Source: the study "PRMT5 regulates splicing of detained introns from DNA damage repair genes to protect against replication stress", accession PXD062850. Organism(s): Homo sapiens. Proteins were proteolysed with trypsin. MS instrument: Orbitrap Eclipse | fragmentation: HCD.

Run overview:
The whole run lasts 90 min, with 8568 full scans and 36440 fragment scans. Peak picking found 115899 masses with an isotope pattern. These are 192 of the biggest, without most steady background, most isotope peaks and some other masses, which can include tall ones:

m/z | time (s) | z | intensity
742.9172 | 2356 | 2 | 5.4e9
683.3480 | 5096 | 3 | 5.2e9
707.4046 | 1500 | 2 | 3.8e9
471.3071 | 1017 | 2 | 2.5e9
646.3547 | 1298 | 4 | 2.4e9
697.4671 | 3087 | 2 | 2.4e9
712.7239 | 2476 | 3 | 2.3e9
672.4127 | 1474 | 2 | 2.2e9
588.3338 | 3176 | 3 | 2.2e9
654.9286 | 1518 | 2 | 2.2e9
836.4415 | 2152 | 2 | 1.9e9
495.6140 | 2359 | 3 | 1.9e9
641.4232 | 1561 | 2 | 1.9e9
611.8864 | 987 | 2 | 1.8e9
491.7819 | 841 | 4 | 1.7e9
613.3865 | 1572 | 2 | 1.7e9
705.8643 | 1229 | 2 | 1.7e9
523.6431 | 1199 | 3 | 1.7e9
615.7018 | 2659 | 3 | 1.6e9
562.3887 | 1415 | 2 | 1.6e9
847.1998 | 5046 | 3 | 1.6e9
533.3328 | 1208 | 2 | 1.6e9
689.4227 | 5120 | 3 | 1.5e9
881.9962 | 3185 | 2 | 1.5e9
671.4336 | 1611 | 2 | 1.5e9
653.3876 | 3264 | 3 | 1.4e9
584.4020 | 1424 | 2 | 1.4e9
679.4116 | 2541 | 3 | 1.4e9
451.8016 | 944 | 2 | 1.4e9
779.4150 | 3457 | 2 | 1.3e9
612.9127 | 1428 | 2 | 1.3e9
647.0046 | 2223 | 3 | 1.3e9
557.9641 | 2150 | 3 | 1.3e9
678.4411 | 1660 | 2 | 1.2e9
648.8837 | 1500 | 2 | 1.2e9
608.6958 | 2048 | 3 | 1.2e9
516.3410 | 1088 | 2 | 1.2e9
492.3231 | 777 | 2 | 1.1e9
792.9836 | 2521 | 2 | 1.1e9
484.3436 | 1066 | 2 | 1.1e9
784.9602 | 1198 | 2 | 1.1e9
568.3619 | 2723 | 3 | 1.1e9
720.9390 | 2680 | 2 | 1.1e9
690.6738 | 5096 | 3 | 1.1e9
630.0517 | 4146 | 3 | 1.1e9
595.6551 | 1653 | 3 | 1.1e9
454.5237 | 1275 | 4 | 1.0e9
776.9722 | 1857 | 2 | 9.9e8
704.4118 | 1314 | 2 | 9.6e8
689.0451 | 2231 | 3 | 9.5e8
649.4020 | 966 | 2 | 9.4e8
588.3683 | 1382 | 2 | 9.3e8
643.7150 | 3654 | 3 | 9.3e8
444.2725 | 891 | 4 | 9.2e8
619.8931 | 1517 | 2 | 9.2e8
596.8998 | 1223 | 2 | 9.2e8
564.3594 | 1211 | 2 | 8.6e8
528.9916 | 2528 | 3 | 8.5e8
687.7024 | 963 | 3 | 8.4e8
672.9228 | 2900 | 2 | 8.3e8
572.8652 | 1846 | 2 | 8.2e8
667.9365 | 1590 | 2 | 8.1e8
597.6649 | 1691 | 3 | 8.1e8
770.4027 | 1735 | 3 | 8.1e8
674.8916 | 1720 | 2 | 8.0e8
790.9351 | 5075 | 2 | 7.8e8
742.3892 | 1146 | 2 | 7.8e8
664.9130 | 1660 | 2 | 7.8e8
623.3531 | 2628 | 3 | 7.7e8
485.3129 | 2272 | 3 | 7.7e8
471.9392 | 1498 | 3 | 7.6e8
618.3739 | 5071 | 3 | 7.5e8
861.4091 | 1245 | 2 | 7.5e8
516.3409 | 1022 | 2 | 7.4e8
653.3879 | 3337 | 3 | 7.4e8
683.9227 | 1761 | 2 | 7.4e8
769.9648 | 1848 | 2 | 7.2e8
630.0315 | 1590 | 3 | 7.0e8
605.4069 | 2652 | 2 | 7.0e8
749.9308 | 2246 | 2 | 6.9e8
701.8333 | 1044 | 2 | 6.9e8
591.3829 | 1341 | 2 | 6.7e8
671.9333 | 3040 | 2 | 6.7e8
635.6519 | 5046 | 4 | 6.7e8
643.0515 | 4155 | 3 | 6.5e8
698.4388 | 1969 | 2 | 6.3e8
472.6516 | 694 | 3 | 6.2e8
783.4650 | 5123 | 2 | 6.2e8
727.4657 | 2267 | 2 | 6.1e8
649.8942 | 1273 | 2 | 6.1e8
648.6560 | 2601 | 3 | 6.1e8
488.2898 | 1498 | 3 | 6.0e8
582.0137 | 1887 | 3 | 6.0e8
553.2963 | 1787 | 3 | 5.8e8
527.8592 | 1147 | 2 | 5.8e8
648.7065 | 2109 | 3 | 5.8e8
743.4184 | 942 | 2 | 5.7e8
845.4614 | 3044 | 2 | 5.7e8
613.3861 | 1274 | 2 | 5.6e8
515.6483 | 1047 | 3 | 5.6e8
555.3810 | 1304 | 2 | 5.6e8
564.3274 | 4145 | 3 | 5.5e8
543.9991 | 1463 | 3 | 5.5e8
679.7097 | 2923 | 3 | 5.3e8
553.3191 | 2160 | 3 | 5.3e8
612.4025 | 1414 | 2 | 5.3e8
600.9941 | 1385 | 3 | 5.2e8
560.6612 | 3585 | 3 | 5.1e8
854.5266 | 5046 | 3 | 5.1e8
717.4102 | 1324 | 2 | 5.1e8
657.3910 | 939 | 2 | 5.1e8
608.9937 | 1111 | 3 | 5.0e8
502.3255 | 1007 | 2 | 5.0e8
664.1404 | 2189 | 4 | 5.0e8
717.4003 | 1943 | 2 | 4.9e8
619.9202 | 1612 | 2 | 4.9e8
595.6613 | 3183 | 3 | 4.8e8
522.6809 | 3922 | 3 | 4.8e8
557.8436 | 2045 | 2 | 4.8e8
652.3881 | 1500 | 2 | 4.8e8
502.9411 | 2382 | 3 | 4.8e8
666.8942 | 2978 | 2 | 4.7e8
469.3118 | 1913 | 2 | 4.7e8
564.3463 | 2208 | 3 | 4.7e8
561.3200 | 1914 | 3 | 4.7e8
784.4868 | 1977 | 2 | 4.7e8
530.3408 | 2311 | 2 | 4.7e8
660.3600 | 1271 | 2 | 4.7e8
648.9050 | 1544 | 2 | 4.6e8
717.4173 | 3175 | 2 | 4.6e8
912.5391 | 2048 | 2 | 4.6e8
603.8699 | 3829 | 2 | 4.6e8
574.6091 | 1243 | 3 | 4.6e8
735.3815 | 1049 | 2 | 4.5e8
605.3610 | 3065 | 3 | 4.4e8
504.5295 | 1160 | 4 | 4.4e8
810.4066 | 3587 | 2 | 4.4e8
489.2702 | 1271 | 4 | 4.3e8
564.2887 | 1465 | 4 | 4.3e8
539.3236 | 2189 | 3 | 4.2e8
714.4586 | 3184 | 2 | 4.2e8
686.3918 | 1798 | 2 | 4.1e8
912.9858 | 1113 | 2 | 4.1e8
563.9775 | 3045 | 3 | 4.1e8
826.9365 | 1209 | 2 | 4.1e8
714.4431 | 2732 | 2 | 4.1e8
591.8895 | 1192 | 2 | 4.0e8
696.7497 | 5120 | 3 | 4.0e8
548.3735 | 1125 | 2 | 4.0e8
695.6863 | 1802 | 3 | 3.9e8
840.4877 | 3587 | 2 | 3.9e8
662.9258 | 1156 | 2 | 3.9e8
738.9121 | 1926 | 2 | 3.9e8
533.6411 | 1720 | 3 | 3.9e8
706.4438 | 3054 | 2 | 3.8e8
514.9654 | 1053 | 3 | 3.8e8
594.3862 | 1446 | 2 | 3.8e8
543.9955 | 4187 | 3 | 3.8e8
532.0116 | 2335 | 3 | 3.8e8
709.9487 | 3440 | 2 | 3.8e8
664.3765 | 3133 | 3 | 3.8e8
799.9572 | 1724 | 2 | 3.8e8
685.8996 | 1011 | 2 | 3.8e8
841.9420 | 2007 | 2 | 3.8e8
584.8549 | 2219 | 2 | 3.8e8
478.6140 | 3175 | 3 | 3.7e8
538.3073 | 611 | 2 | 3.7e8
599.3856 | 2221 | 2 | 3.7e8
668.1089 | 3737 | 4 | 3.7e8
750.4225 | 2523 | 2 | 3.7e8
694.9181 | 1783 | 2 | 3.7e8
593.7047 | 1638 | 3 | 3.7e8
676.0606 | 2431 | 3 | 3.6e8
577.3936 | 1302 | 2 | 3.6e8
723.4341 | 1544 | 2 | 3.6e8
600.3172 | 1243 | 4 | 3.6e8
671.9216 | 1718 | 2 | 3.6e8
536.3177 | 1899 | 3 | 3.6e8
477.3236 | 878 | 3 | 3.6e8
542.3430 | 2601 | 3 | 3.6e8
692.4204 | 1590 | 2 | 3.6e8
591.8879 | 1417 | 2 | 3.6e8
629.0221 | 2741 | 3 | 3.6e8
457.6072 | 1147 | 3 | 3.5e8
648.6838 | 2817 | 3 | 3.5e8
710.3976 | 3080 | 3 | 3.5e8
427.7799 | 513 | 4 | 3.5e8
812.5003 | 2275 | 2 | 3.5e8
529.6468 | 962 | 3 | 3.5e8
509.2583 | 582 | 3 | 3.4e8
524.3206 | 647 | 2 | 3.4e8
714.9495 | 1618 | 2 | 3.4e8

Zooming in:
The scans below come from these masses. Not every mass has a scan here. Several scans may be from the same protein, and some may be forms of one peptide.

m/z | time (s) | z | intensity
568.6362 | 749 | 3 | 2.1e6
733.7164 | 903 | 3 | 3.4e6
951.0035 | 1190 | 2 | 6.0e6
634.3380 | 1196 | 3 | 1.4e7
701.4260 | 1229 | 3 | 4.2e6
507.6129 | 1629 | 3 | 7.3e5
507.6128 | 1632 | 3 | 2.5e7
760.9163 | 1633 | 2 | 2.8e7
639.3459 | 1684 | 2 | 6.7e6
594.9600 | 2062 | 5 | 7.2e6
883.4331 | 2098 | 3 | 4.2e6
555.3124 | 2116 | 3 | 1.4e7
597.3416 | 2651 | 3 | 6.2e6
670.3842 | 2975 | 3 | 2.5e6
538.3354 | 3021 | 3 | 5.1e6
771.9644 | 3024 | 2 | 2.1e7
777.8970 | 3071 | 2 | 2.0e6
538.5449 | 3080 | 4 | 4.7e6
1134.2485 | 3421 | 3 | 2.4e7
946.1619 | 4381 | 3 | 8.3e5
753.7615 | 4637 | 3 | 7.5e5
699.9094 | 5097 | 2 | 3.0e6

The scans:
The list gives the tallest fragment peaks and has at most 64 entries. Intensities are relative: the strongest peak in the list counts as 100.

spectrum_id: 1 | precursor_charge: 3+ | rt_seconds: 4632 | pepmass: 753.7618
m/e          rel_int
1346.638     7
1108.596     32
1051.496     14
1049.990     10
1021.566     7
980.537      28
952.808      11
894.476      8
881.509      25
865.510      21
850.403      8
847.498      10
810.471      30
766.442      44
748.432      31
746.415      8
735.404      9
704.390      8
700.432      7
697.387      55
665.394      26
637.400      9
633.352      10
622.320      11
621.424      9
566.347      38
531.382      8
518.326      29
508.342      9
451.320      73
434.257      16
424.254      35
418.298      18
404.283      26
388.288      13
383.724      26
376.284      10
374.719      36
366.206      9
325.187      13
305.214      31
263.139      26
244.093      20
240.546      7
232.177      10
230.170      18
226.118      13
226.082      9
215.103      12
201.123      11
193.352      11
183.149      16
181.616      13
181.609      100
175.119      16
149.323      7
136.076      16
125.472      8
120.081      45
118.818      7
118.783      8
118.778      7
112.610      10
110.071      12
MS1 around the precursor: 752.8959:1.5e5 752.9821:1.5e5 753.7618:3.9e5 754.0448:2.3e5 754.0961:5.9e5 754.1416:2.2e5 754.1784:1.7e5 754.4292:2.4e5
Assignment: [TMTpro]-VNFTVDQIRAIMDK[TMTpro] isolated at M+1 (65%) / [TMTpro]-VNFTVDQ[Deamidated]IRAIMDK[TMTpro] (20%)
Either deamidation, or the instrument picked a heavier isotope.
Peak assignments (first sequence):
m/z 451.320: y1
m/z 697.387: y3
m/z 120.081: immonium F
m/z 766.442: b4
m/z 566.347: y2
m/z 1108.596: b7
m/z 305.214: whole tag
m/z 748.432: b4-H2O
m/z 810.471: y4
m/z 518.326: b2
m/z 980.537: b6
m/z 404.283: b1
m/z 665.394: b3
m/z 881.509: y5
m/z 865.510: b5
m/z 244.093: int DQ
m/z 215.103: int VD
m/z 201.123: int TV
m/z 376.284: a1
m/z 847.498: b5-H2O
m/z 637.400: a3

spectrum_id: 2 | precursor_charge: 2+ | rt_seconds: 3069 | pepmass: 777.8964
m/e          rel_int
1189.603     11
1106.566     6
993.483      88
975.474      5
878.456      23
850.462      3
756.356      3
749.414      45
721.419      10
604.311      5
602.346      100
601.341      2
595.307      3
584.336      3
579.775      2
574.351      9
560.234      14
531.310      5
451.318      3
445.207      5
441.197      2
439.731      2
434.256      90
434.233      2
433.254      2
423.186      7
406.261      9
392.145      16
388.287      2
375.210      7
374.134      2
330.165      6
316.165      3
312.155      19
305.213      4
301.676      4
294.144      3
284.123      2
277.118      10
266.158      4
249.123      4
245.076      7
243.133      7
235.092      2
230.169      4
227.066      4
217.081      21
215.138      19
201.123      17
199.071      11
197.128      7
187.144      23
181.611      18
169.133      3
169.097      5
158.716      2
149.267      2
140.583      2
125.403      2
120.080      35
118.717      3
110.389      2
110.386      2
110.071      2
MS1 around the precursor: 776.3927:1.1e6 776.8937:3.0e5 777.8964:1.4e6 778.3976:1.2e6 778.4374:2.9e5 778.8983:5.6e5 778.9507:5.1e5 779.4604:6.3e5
Assignment: [TMTpro]-EPAFEDITLES (99%)
Peak assignments:
m/z 602.346: b3
m/z 434.256: b1
m/z 993.483: b6
m/z 749.414: b4
m/z 120.080: immonium F
m/z 187.144: int IT-CO
m/z 878.456: b5
m/z 217.081: y2-H2O
m/z 215.138: int IT
m/z 392.145: int FED
m/z 560.234: int PAFED
m/z 1189.603: b8-H2O
m/z 721.419: a4
m/z 277.118: int FE
m/z 406.261: a1
m/z 574.351: a3
m/z 197.128: int IT-H2O
m/z 243.133: int LE
m/z 245.076: int ED
m/z 1106.566: b7
m/z 330.165: y3-H2O
m/z 445.207: int PAFE
m/z 169.097: int PA
m/z 531.310: b2
m/z 975.474: b6-H2O
m/z 249.123: int FE-CO
m/z 305.213: whole tag
m/z 227.066: int ED-H2O
m/z 316.165: int PAF
m/z 850.462: a5
m/z 584.336: b3-H2O
m/z 235.092: y2
m/z 374.134: int FED-H2O

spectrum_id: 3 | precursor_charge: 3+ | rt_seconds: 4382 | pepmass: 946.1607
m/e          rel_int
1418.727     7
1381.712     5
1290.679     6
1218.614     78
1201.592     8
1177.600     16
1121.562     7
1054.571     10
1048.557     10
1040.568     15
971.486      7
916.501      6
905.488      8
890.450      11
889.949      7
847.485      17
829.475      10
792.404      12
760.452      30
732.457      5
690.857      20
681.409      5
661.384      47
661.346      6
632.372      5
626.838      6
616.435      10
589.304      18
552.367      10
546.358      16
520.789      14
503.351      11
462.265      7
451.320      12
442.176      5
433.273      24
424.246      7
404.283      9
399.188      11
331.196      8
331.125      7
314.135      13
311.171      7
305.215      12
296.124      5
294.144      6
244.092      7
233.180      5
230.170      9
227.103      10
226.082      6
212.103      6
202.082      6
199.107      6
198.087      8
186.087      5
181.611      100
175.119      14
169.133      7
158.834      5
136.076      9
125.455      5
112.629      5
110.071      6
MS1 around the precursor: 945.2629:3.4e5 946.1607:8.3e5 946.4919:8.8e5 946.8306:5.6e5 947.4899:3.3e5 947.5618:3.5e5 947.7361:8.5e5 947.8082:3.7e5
Assignment: [TMTpro]-QLDVSSNELQSLPSELC[Carbamidomethyl]GLSSLR (99%)
Peak assignments:
m/z 1218.614: y11
m/z 661.384: b3
m/z 760.452: b4
m/z 433.273: b1
m/z 847.485: b5
m/z 1177.600: b8
m/z 546.358: b2
m/z 175.119: y1
m/z 314.135: int PSE
m/z 792.404: y7
m/z 305.215: whole tag
m/z 829.475: b5-H2O
m/z 1048.557: b7
m/z 1201.592: y11-NH3
m/z 905.488: y8
m/z 331.125: int SNE
m/z 244.092: int NE
m/z 1121.562: y10
m/z 1418.727: precursor++
m/z 462.265: y4
m/z 1290.679: b9
m/z 916.501: b6-H2O
m/z 202.082: int SN
m/z 226.082: int NE-H2O
m/z 732.457: a4
m/z 632.372: y6
m/z 296.124: int PSE-H2O

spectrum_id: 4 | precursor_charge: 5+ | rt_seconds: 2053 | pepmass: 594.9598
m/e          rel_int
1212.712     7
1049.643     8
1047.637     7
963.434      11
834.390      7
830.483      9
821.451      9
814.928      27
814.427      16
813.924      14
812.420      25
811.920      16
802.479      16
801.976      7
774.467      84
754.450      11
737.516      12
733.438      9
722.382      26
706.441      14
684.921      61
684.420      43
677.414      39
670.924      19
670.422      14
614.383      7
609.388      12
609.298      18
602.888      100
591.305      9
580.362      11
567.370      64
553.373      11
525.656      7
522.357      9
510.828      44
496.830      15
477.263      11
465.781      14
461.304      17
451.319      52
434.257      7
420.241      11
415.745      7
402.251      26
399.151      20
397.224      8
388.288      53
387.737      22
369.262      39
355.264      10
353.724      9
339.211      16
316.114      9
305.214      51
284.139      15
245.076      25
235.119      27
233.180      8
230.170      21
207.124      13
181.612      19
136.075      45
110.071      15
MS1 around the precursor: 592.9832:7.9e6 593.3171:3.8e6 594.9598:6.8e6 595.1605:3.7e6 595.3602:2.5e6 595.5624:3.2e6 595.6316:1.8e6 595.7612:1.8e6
Assignment: [TMTpro]-K[TMTpro]PWLAYPHYK[TMTpro]PPEK[TMTpro] (99%)
Peak assignments:
m/z 602.888: b5++
m/z 774.467: y4
m/z 567.370: b4++
m/z 684.921: b6++ M+1
m/z 451.319: y1
m/z 305.214: whole tag
m/z 136.075: immonium Y
m/z 510.828: b3++
m/z 684.420: b6++
m/z 677.414: y3
m/z 369.262: b1++
m/z 235.119: int PH
m/z 387.737: y4++
m/z 339.211: y3++
m/z 802.479: y8++
m/z 110.071: immonium H
m/z 284.139: int PW
m/z 207.124: int PH-CO
m/z 737.516: b1
m/z 580.362: y2
m/z 830.483: int PHYK[TMTpro]
m/z 397.224: int PWL

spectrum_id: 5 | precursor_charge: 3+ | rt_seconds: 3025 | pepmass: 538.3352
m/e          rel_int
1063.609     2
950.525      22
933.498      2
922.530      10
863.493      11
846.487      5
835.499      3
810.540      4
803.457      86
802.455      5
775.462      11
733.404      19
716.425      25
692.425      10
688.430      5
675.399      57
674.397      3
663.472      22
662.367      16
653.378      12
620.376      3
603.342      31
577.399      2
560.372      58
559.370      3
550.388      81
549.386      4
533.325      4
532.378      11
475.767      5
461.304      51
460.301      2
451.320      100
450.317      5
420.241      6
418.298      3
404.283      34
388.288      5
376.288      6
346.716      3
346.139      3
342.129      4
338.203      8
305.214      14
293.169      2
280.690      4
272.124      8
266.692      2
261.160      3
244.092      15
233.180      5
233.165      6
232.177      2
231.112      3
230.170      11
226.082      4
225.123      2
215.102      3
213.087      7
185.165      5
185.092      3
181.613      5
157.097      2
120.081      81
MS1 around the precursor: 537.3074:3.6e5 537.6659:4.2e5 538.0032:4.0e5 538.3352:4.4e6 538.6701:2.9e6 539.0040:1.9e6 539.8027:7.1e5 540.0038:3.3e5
Assignment: [TMTpro]-VGVDQFLVK[TMTpro] (99%)
Peak assignments:
m/z 451.320: y1
m/z 803.457: b5
m/z 550.388: y2
m/z 120.081: immonium F
m/z 560.372: b3
m/z 675.399: b4
m/z 461.304: b2
m/z 404.283: b1
m/z 663.472: y3
m/z 950.525: b6
m/z 244.092: int DQ
m/z 305.214: whole tag
m/z 775.462: a5
m/z 532.378: a3
m/z 922.530: a6
m/z 272.124: int GVD
m/z 233.165: int FL-CO
m/z 376.288: a1
m/z 810.540: y4
m/z 261.160: int FL
m/z 215.102: int VD
m/z 1063.609: b7
m/z 157.097: int GV
m/z 933.498: b6-NH3

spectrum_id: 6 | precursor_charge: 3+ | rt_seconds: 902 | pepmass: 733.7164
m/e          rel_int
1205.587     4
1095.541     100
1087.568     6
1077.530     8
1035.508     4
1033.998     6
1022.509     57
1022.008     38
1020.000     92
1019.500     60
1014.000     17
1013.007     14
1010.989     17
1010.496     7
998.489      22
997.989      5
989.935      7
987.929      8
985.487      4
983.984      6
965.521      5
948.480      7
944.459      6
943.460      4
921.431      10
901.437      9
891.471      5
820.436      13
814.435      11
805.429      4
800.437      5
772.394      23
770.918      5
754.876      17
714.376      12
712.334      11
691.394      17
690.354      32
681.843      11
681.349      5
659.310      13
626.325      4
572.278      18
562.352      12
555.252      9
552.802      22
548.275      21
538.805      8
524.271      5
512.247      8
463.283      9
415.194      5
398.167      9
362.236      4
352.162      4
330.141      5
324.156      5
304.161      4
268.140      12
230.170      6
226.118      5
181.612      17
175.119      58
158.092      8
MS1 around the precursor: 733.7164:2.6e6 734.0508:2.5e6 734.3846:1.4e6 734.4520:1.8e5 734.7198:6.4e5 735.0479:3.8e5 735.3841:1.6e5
Assignment: [TMTpro]-GTVEEQRPPELSPGAGDR (99%)
Peak assignments:
m/z 1095.541: y11
m/z 175.119: y1
m/z 690.354: y13++
m/z 772.394: y8
m/z 998.489: y10
m/z 552.802: b7++
m/z 548.275: y11++
m/z 572.278: y6
m/z 754.876: y14++
m/z 691.394: b4
m/z 1013.007: b17++
m/z 820.436: b5
m/z 659.310: y7
m/z 562.352: b3
m/z 714.376: b10++
m/z 814.435: b12++
m/z 681.843: y13-NH3++
m/z 555.252: y6-NH3
m/z 463.283: b2
m/z 398.167: int PGAGD
m/z 901.437: y9
m/z 1077.530: y11-H2O
m/z 158.092: y1-NH3
m/z 1087.568: b7-NH3
m/z 770.918: b11++
m/z 681.349: y13-H2O++
m/z 891.471: b14++
m/z 524.271: int PPELS
m/z 330.141: y3-NH3
m/z 324.156: int PPE
m/z 226.118: int PGA
m/z 805.429: b12-H2O++
m/z 362.236: b1
m/z 626.325: y12++

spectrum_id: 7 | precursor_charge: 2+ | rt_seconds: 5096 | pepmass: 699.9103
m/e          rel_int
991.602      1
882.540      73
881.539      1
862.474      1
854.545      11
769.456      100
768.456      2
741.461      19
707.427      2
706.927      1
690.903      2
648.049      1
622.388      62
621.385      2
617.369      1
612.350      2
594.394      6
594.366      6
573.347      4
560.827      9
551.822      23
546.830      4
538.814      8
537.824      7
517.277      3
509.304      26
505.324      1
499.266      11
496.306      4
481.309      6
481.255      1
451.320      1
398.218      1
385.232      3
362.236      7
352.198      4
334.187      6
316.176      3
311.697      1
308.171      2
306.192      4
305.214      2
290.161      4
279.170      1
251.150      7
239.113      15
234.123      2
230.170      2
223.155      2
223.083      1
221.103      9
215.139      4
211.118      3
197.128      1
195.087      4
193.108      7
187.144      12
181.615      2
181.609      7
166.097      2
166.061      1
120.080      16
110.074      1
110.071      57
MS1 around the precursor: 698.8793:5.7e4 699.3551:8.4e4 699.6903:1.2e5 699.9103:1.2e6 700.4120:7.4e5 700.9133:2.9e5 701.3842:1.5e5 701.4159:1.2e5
Assignment: [TMTpro]-GFLFLHTLF (99%)
Peak assignments:
m/z 769.456: b4
m/z 882.540: b5
m/z 622.388: b3
m/z 110.071: immonium H
m/z 509.304: b2
m/z 551.822: b7-H2O++
m/z 741.461: a4
m/z 120.080: immonium F
m/z 239.113: int HT
m/z 187.144: int TL-CO
m/z 499.266: y4-H2O
m/z 854.545: a5
m/z 560.827: b7++
m/z 221.103: int HT-H2O
m/z 251.150: int LH
m/z 362.236: b1
m/z 334.187: int LHT-H2O
m/z 594.394: a3
m/z 481.309: a2
m/z 352.198: int LHT
m/z 215.139: int TL
m/z 517.277: y4
m/z 211.118: int HT-CO
m/z 223.155: int LH-CO
m/z 612.350: y5-H2O
m/z 690.903: precursor-H2O++
m/z 305.214: whole tag
m/z 197.128: int TL-H2O
m/z 617.369: b8++
m/z 398.218: int FLH
m/z 279.170: y2

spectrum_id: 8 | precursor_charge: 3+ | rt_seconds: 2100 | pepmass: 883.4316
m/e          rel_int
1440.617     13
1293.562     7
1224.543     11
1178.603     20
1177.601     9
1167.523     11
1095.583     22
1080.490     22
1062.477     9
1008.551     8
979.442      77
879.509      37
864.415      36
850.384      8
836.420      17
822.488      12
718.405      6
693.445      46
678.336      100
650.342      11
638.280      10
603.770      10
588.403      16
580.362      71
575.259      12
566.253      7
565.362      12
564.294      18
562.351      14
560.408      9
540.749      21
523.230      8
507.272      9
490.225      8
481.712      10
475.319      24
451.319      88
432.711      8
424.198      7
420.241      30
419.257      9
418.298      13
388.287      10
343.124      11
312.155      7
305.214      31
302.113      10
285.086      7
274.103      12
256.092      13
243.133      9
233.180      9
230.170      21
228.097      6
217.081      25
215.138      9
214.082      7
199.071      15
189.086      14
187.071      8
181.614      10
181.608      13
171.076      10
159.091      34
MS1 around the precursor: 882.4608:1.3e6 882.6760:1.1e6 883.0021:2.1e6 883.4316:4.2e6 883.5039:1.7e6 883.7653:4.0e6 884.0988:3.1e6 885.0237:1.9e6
Assignment: [TMTpro]-DSGNWDTSGSELSEGELEK[TMTpro] (99%)
Peak assignments:
m/z 678.336: b4
m/z 451.319: y1
m/z 979.442: b6
m/z 580.362: y2
m/z 693.445: y3
m/z 879.509: y5
m/z 864.415: b5
m/z 159.091: immonium W
m/z 305.214: whole tag
m/z 420.241: b1
m/z 217.081: int DT
m/z 1080.490: b7
m/z 1095.583: y7
m/z 564.294: b3
m/z 836.420: a5
m/z 199.071: int DT-H2O
m/z 562.351: y2-H2O
m/z 189.086: int TS
m/z 256.092: int GSE-H2O
m/z 1440.617: b11
m/z 274.103: int GSE
m/z 822.488: y4
m/z 1167.523: b8
m/z 1224.543: b9
m/z 650.342: a4
m/z 171.076: int TS-H2O
m/z 302.113: int WD
m/z 507.272: b2
m/z 215.138: int EL-CO
m/z 1062.477: b7-H2O
m/z 243.133: int EL
m/z 1008.551: y6
m/z 187.071: int EG
m/z 1293.562: b10-H2O

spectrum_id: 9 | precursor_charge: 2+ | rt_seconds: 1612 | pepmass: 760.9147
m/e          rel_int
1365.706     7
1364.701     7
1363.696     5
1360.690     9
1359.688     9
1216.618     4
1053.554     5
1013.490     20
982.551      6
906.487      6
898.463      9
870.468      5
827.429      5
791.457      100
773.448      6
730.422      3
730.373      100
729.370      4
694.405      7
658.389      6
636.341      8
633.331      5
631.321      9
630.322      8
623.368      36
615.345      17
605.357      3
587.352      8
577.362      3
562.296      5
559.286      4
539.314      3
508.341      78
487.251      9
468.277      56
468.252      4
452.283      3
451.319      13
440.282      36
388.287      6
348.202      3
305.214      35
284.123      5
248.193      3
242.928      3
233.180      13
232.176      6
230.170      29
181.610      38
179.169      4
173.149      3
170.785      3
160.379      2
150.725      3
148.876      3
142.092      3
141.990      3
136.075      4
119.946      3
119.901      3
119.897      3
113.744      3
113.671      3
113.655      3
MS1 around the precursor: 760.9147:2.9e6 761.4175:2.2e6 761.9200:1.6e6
Assignment: [TMTpro]-YFDPAN[Deamidated]GK[TMTpro] (99%)
Peak assignments:
m/z 791.457: y5
m/z 730.373: b3
m/z 508.341: y2
m/z 468.277: b1
m/z 623.368: y3
m/z 440.282: a1
m/z 305.214: whole tag
m/z 1013.490: b6
m/z 615.345: b2
m/z 451.319: y1
m/z 898.463: b5
m/z 587.352: a2
m/z 694.405: y4
m/z 906.487: y6
m/z 870.468: a5
m/z 1053.554: y7
m/z 827.429: b4
m/z 284.123: int DPA
m/z 136.075: immonium Y
m/z 605.357: y3-H2O

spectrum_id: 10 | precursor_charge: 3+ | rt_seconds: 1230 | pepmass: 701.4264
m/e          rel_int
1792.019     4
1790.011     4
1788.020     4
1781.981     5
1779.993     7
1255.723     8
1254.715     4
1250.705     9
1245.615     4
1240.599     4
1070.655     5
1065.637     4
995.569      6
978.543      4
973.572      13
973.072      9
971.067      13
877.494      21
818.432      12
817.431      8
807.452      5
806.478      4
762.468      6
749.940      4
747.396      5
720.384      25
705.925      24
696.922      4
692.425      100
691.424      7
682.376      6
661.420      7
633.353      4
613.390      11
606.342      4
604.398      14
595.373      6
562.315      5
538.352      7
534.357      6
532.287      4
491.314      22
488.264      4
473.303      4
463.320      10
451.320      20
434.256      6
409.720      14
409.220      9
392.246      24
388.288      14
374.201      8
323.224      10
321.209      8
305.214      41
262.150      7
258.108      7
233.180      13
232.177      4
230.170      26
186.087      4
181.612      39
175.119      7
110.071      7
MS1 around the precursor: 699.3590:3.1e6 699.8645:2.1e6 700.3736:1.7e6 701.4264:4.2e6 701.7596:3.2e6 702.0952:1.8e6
Assignment: [TMTpro]-SVLGTDTK[TMTpro]PGSK[TMTpro] (99%)
Peak assignments:
m/z 692.425: y4
m/z 305.214: whole tag
m/z 392.246: b1
m/z 705.925: b8++
m/z 491.314: b2
m/z 877.494: b6
m/z 451.320: y1
m/z 604.398: b3
m/z 613.390: y6++
m/z 463.320: a2
m/z 538.352: y2
m/z 661.420: b4
m/z 762.468: b5
m/z 534.357: int TK[TMTpro]
m/z 595.373: y3
m/z 749.940: y9++
m/z 806.478: y10++
m/z 696.922: b8-H2O++
m/z 473.303: b2-H2O
m/z 978.543: b7

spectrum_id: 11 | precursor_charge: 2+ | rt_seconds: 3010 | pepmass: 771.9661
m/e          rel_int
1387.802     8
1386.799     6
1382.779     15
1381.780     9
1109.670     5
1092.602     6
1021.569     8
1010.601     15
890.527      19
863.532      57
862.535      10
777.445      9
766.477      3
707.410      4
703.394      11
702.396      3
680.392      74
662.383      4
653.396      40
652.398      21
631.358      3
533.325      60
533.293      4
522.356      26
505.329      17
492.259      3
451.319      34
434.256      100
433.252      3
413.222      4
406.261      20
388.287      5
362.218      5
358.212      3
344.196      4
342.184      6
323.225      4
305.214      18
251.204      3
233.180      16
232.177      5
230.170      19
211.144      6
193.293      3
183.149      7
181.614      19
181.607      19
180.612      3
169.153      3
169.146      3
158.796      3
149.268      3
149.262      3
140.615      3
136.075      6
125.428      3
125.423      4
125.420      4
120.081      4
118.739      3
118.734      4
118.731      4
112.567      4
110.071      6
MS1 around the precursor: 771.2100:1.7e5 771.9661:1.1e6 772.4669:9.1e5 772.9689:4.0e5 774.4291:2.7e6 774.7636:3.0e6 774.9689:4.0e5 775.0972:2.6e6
Assignment: [TMTpro]-EVFPIMAK[TMTpro] (99%)
Peak assignments:
m/z 434.256: b1
m/z 680.392: b3
m/z 533.325: b2
m/z 863.532: y5
m/z 653.396: y3
m/z 451.319: y1
m/z 522.356: y2
m/z 652.398: a3
m/z 406.261: a1
m/z 890.527: b5
m/z 305.214: whole tag
m/z 505.329: a2
m/z 1010.601: y6
m/z 862.535: a5
m/z 777.445: b4
m/z 1021.569: b6
m/z 183.149: int PI-CO
m/z 342.184: int PIM
m/z 1092.602: b7
m/z 211.144: int PI
m/z 1109.670: y7
m/z 413.222: int PIMA
m/z 662.383: b3-H2O
m/z 344.196: int VFP
m/z 120.081: immonium F
m/z 766.477: y4
m/z 358.212: int FPI

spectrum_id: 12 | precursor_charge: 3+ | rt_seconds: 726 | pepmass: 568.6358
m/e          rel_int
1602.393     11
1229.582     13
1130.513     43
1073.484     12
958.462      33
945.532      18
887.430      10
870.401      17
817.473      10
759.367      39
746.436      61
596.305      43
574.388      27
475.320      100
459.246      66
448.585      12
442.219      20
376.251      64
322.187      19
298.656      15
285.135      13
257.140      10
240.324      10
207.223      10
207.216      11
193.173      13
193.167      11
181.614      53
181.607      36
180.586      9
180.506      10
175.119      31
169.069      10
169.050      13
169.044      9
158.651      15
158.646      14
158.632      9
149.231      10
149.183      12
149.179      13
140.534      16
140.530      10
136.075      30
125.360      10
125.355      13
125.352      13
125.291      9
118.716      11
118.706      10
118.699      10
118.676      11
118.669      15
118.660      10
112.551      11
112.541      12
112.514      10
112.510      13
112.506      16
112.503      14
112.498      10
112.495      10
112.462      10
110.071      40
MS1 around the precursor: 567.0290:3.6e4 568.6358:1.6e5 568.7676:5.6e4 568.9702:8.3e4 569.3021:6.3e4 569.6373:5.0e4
Assignment: [TMTpro]-AVVGDAQYHHFR (99%)
Peak assignments:
m/z 475.320: b2
m/z 459.246: y3
m/z 376.251: b1
m/z 746.436: b5
m/z 1130.513: y9
m/z 596.305: y4
m/z 110.071: immonium H
m/z 759.367: y5
m/z 958.462: y7
m/z 175.119: y1
m/z 136.075: immonium Y
m/z 574.388: b3
m/z 442.219: y3-NH3
m/z 322.187: y2
m/z 945.532: b7
m/z 870.401: y6-NH3
m/z 298.656: y4++
m/z 1229.582: y10
m/z 285.135: int HF
m/z 1073.484: y8
m/z 817.473: b6
m/z 257.140: int HF-CO
m/z 887.430: y6

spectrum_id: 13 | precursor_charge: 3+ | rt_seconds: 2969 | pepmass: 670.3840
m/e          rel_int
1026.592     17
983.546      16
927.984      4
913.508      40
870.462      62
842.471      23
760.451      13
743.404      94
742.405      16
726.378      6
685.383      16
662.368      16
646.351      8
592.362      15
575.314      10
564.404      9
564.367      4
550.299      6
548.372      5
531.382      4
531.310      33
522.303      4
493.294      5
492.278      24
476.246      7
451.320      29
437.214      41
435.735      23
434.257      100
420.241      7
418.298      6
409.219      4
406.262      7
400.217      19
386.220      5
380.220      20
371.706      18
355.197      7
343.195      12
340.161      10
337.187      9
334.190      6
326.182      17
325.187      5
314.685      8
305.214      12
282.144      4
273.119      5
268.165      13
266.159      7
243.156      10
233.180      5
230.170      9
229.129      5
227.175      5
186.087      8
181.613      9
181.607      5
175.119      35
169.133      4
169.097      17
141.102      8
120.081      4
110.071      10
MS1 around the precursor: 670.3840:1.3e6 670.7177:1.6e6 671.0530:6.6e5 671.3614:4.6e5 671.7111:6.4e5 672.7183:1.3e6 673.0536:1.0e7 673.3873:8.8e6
Assignment: [TMTpro]-EPPGGQLLAVPAVSVDR (99%)
Peak assignments:
m/z 434.257: b1
m/z 743.404: y7
m/z 870.462: b6
m/z 437.214: int PPGGQ
m/z 913.508: y9
m/z 175.119: y1
m/z 531.310: b2
m/z 842.471: y8
m/z 1026.592: y10
m/z 169.097: int PA
m/z 742.405: b5
m/z 685.383: b4
m/z 983.546: b7
m/z 268.165: int AVP
m/z 305.214: whole tag
m/z 575.314: y5
m/z 340.161: int PGGQ
m/z 646.351: y6
m/z 186.087: int GQ
m/z 141.102: int PA-CO
m/z 406.262: a1
m/z 476.246: y4
m/z 355.197: int PAVS
m/z 550.299: int PPGGQL
m/z 726.378: y7-NH3
m/z 227.175: int LL
m/z 273.119: y2-NH3

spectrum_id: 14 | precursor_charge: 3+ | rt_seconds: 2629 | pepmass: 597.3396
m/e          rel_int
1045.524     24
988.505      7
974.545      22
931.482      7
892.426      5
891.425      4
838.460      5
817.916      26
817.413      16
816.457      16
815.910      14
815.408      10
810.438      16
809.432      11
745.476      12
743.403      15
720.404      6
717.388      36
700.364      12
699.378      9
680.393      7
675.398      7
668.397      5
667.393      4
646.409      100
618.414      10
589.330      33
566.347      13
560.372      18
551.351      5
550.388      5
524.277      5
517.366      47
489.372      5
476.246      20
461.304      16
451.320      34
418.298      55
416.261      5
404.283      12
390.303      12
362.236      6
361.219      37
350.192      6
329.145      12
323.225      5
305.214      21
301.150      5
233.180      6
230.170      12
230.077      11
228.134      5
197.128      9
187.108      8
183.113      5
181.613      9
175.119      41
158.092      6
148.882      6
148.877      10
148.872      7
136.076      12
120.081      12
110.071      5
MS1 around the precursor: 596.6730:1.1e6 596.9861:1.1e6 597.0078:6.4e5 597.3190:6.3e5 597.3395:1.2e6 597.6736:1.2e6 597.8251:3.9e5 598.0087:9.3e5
Assignment: [TMTpro]-LVEVGGDVQLDSVR (99%)
Peak assignments:
m/z 646.409: b3
m/z 418.298: b1
m/z 517.366: b2
m/z 175.119: y1
m/z 361.219: y3
m/z 717.388: y6
m/z 589.330: y5
m/z 1045.524: y10
m/z 974.545: b7
m/z 305.214: whole tag
m/z 476.246: y4
m/z 816.457: y7
m/z 745.476: b4
m/z 700.364: y6-NH3
m/z 329.145: int VGGD
m/z 390.303: a1
m/z 230.077: int GGD
m/z 618.414: a3
m/z 699.378: y6-H2O
m/z 187.108: int SV
m/z 931.482: y8
m/z 988.505: y9
m/z 350.192: y6-H2O++
m/z 158.092: y1-NH3
m/z 489.372: a2
m/z 228.134: int VQ

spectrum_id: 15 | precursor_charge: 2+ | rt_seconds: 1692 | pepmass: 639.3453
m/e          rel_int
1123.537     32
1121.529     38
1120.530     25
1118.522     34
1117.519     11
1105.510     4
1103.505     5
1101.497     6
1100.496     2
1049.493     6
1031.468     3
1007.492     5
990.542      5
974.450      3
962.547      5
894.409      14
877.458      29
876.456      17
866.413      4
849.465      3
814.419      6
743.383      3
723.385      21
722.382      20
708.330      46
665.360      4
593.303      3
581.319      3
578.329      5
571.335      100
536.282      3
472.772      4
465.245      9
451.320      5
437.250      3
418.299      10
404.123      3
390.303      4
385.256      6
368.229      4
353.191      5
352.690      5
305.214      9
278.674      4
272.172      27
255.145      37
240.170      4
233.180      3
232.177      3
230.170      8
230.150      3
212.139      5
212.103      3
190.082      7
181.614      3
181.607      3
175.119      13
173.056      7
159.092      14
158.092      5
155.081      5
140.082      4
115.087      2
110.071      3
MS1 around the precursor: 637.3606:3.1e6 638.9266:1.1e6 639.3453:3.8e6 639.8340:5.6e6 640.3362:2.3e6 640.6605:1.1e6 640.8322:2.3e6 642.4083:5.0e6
Assignment: [TMTpro]-LC[Carbamidomethyl]SGPGIVGN (75%)
Peak assignments:
m/z 722.382: b4
m/z 876.456: b6
m/z 418.299: b1
m/z 305.214: whole tag
m/z 173.056: y2-NH3
m/z 190.082: y2
m/z 578.329: b2
m/z 665.360: b3
m/z 390.303: a1

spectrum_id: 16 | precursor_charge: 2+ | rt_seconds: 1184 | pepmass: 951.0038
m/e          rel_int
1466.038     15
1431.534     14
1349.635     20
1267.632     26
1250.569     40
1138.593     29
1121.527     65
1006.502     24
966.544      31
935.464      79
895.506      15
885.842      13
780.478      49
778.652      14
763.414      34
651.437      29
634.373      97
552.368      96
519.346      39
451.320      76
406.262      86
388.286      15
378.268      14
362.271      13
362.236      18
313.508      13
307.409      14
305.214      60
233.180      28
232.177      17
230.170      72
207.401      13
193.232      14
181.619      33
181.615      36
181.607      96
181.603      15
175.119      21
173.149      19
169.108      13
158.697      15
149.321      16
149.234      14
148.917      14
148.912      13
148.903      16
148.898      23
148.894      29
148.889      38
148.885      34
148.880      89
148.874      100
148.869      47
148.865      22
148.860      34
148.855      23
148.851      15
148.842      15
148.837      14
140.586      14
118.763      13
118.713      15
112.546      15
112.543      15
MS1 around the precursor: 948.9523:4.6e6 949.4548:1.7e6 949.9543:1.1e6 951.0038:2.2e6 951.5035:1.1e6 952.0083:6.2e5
Assignment: [TMTpro]-TIDEGDADEVTK[TMTpro] (99%)
Peak assignments:
m/z 634.373: b3
m/z 552.368: y2
m/z 406.262: b1
m/z 935.464: b6
m/z 451.320: y1
m/z 1121.527: b8
m/z 305.214: whole tag
m/z 780.478: y4
m/z 1250.569: b9
m/z 519.346: b2
m/z 763.414: b4
m/z 966.544: y6
m/z 1138.593: y8
m/z 651.437: y3
m/z 1267.632: y9
m/z 1006.502: b7
m/z 1349.635: b10
m/z 895.506: y5
m/z 378.268: a1

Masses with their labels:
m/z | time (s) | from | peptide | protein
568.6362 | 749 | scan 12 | [TMTpro]-AVVGDAQYHHFR | LGALS7
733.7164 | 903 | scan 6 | [TMTpro]-GTVEEQRPPELSPGAGDR | LRCH4
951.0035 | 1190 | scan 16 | [TMTpro]-TIDEGDADEVTK[TMTpro] | KDM3B
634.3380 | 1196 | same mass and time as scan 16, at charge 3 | [TMTpro]-TIDEGDADEVTK[TMTpro] | KDM3B
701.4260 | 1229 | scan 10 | [TMTpro]-SVLGTDTK[TMTpro]PGSK[TMTpro] | KDM3B
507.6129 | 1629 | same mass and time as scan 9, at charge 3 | [TMTpro]-YFDPAN[Deamidated]GK[TMTpro] | EEF2
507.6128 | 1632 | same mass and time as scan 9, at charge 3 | [TMTpro]-YFDPAN[Deamidated]GK[TMTpro] | EEF2
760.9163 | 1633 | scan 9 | [TMTpro]-YFDPAN[Deamidated]GK[TMTpro] | EEF2
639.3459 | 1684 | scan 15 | [TMTpro]-LC[Carbamidomethyl]SGPGIVGN (uncertain) | GMPPB, if the peptide is right
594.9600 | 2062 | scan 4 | [TMTpro]-K[TMTpro]PWLAYPHYK[TMTpro]PPEK[TMTpro] | PCYOX1
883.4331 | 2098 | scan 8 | [TMTpro]-DSGNWDTSGSELSEGELEK[TMTpro] | PRPF40A
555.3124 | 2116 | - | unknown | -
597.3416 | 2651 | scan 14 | [TMTpro]-LVEVGGDVQLDSVR | LGALS7
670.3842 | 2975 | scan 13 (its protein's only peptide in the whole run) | [TMTpro]-EPPGGQLLAVPAVSVDR | CACUL1 (rests on one peptide)
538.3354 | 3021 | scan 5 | [TMTpro]-VGVDQFLVK[TMTpro] | EEF2
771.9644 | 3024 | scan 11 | [TMTpro]-EVFPIMAK[TMTpro] | GMPPB
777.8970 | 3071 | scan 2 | [TMTpro]-EPAFEDITLES | PRPF40A
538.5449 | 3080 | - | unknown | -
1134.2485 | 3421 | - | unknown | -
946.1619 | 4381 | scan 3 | [TMTpro]-QLDVSSNELQSLPSELC[Carbamidomethyl]GLSSLR | LRCH4
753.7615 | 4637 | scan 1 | [TMTpro]-VNFTVDQIRAIMDK[TMTpro] isolated at M+1 (uncertain) | EEF2
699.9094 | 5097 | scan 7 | [TMTpro]-GFLFLHTLF | RHOT1

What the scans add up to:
- Scans 1, 5 and 9: 3 peptides of Elongation factor 2 (EEF2, P13639). These scans cover residues 2-15, 265-272 and 473-481 of its 858 residues.
- Scans 2 and 8: 2 peptides of Pre-mRNA-processing factor 40 homolog A (PRPF40A, O75400). These scans cover residues 777-787 and 926-944 of its 957 residues.
- Scans 3 and 6: 2 peptides of Leucine-rich repeat and calponin homology domain-containing protein 4 (LRCH4, O75427). These scans cover residues 163-185 and 369-386 of its 683 residues.
- Scans 10 and 16: 2 peptides of Lysine-specific demethylase 3B (KDM3B, Q7LBC6). These scans cover residues 573-584 and 1589-1600 of its 1761 residues.
- Scans 12 and 14: 2 peptides of Galectin-7 (LGALS7, P47929). These scans cover residues 100-111 and 121-134 of its 136 residues.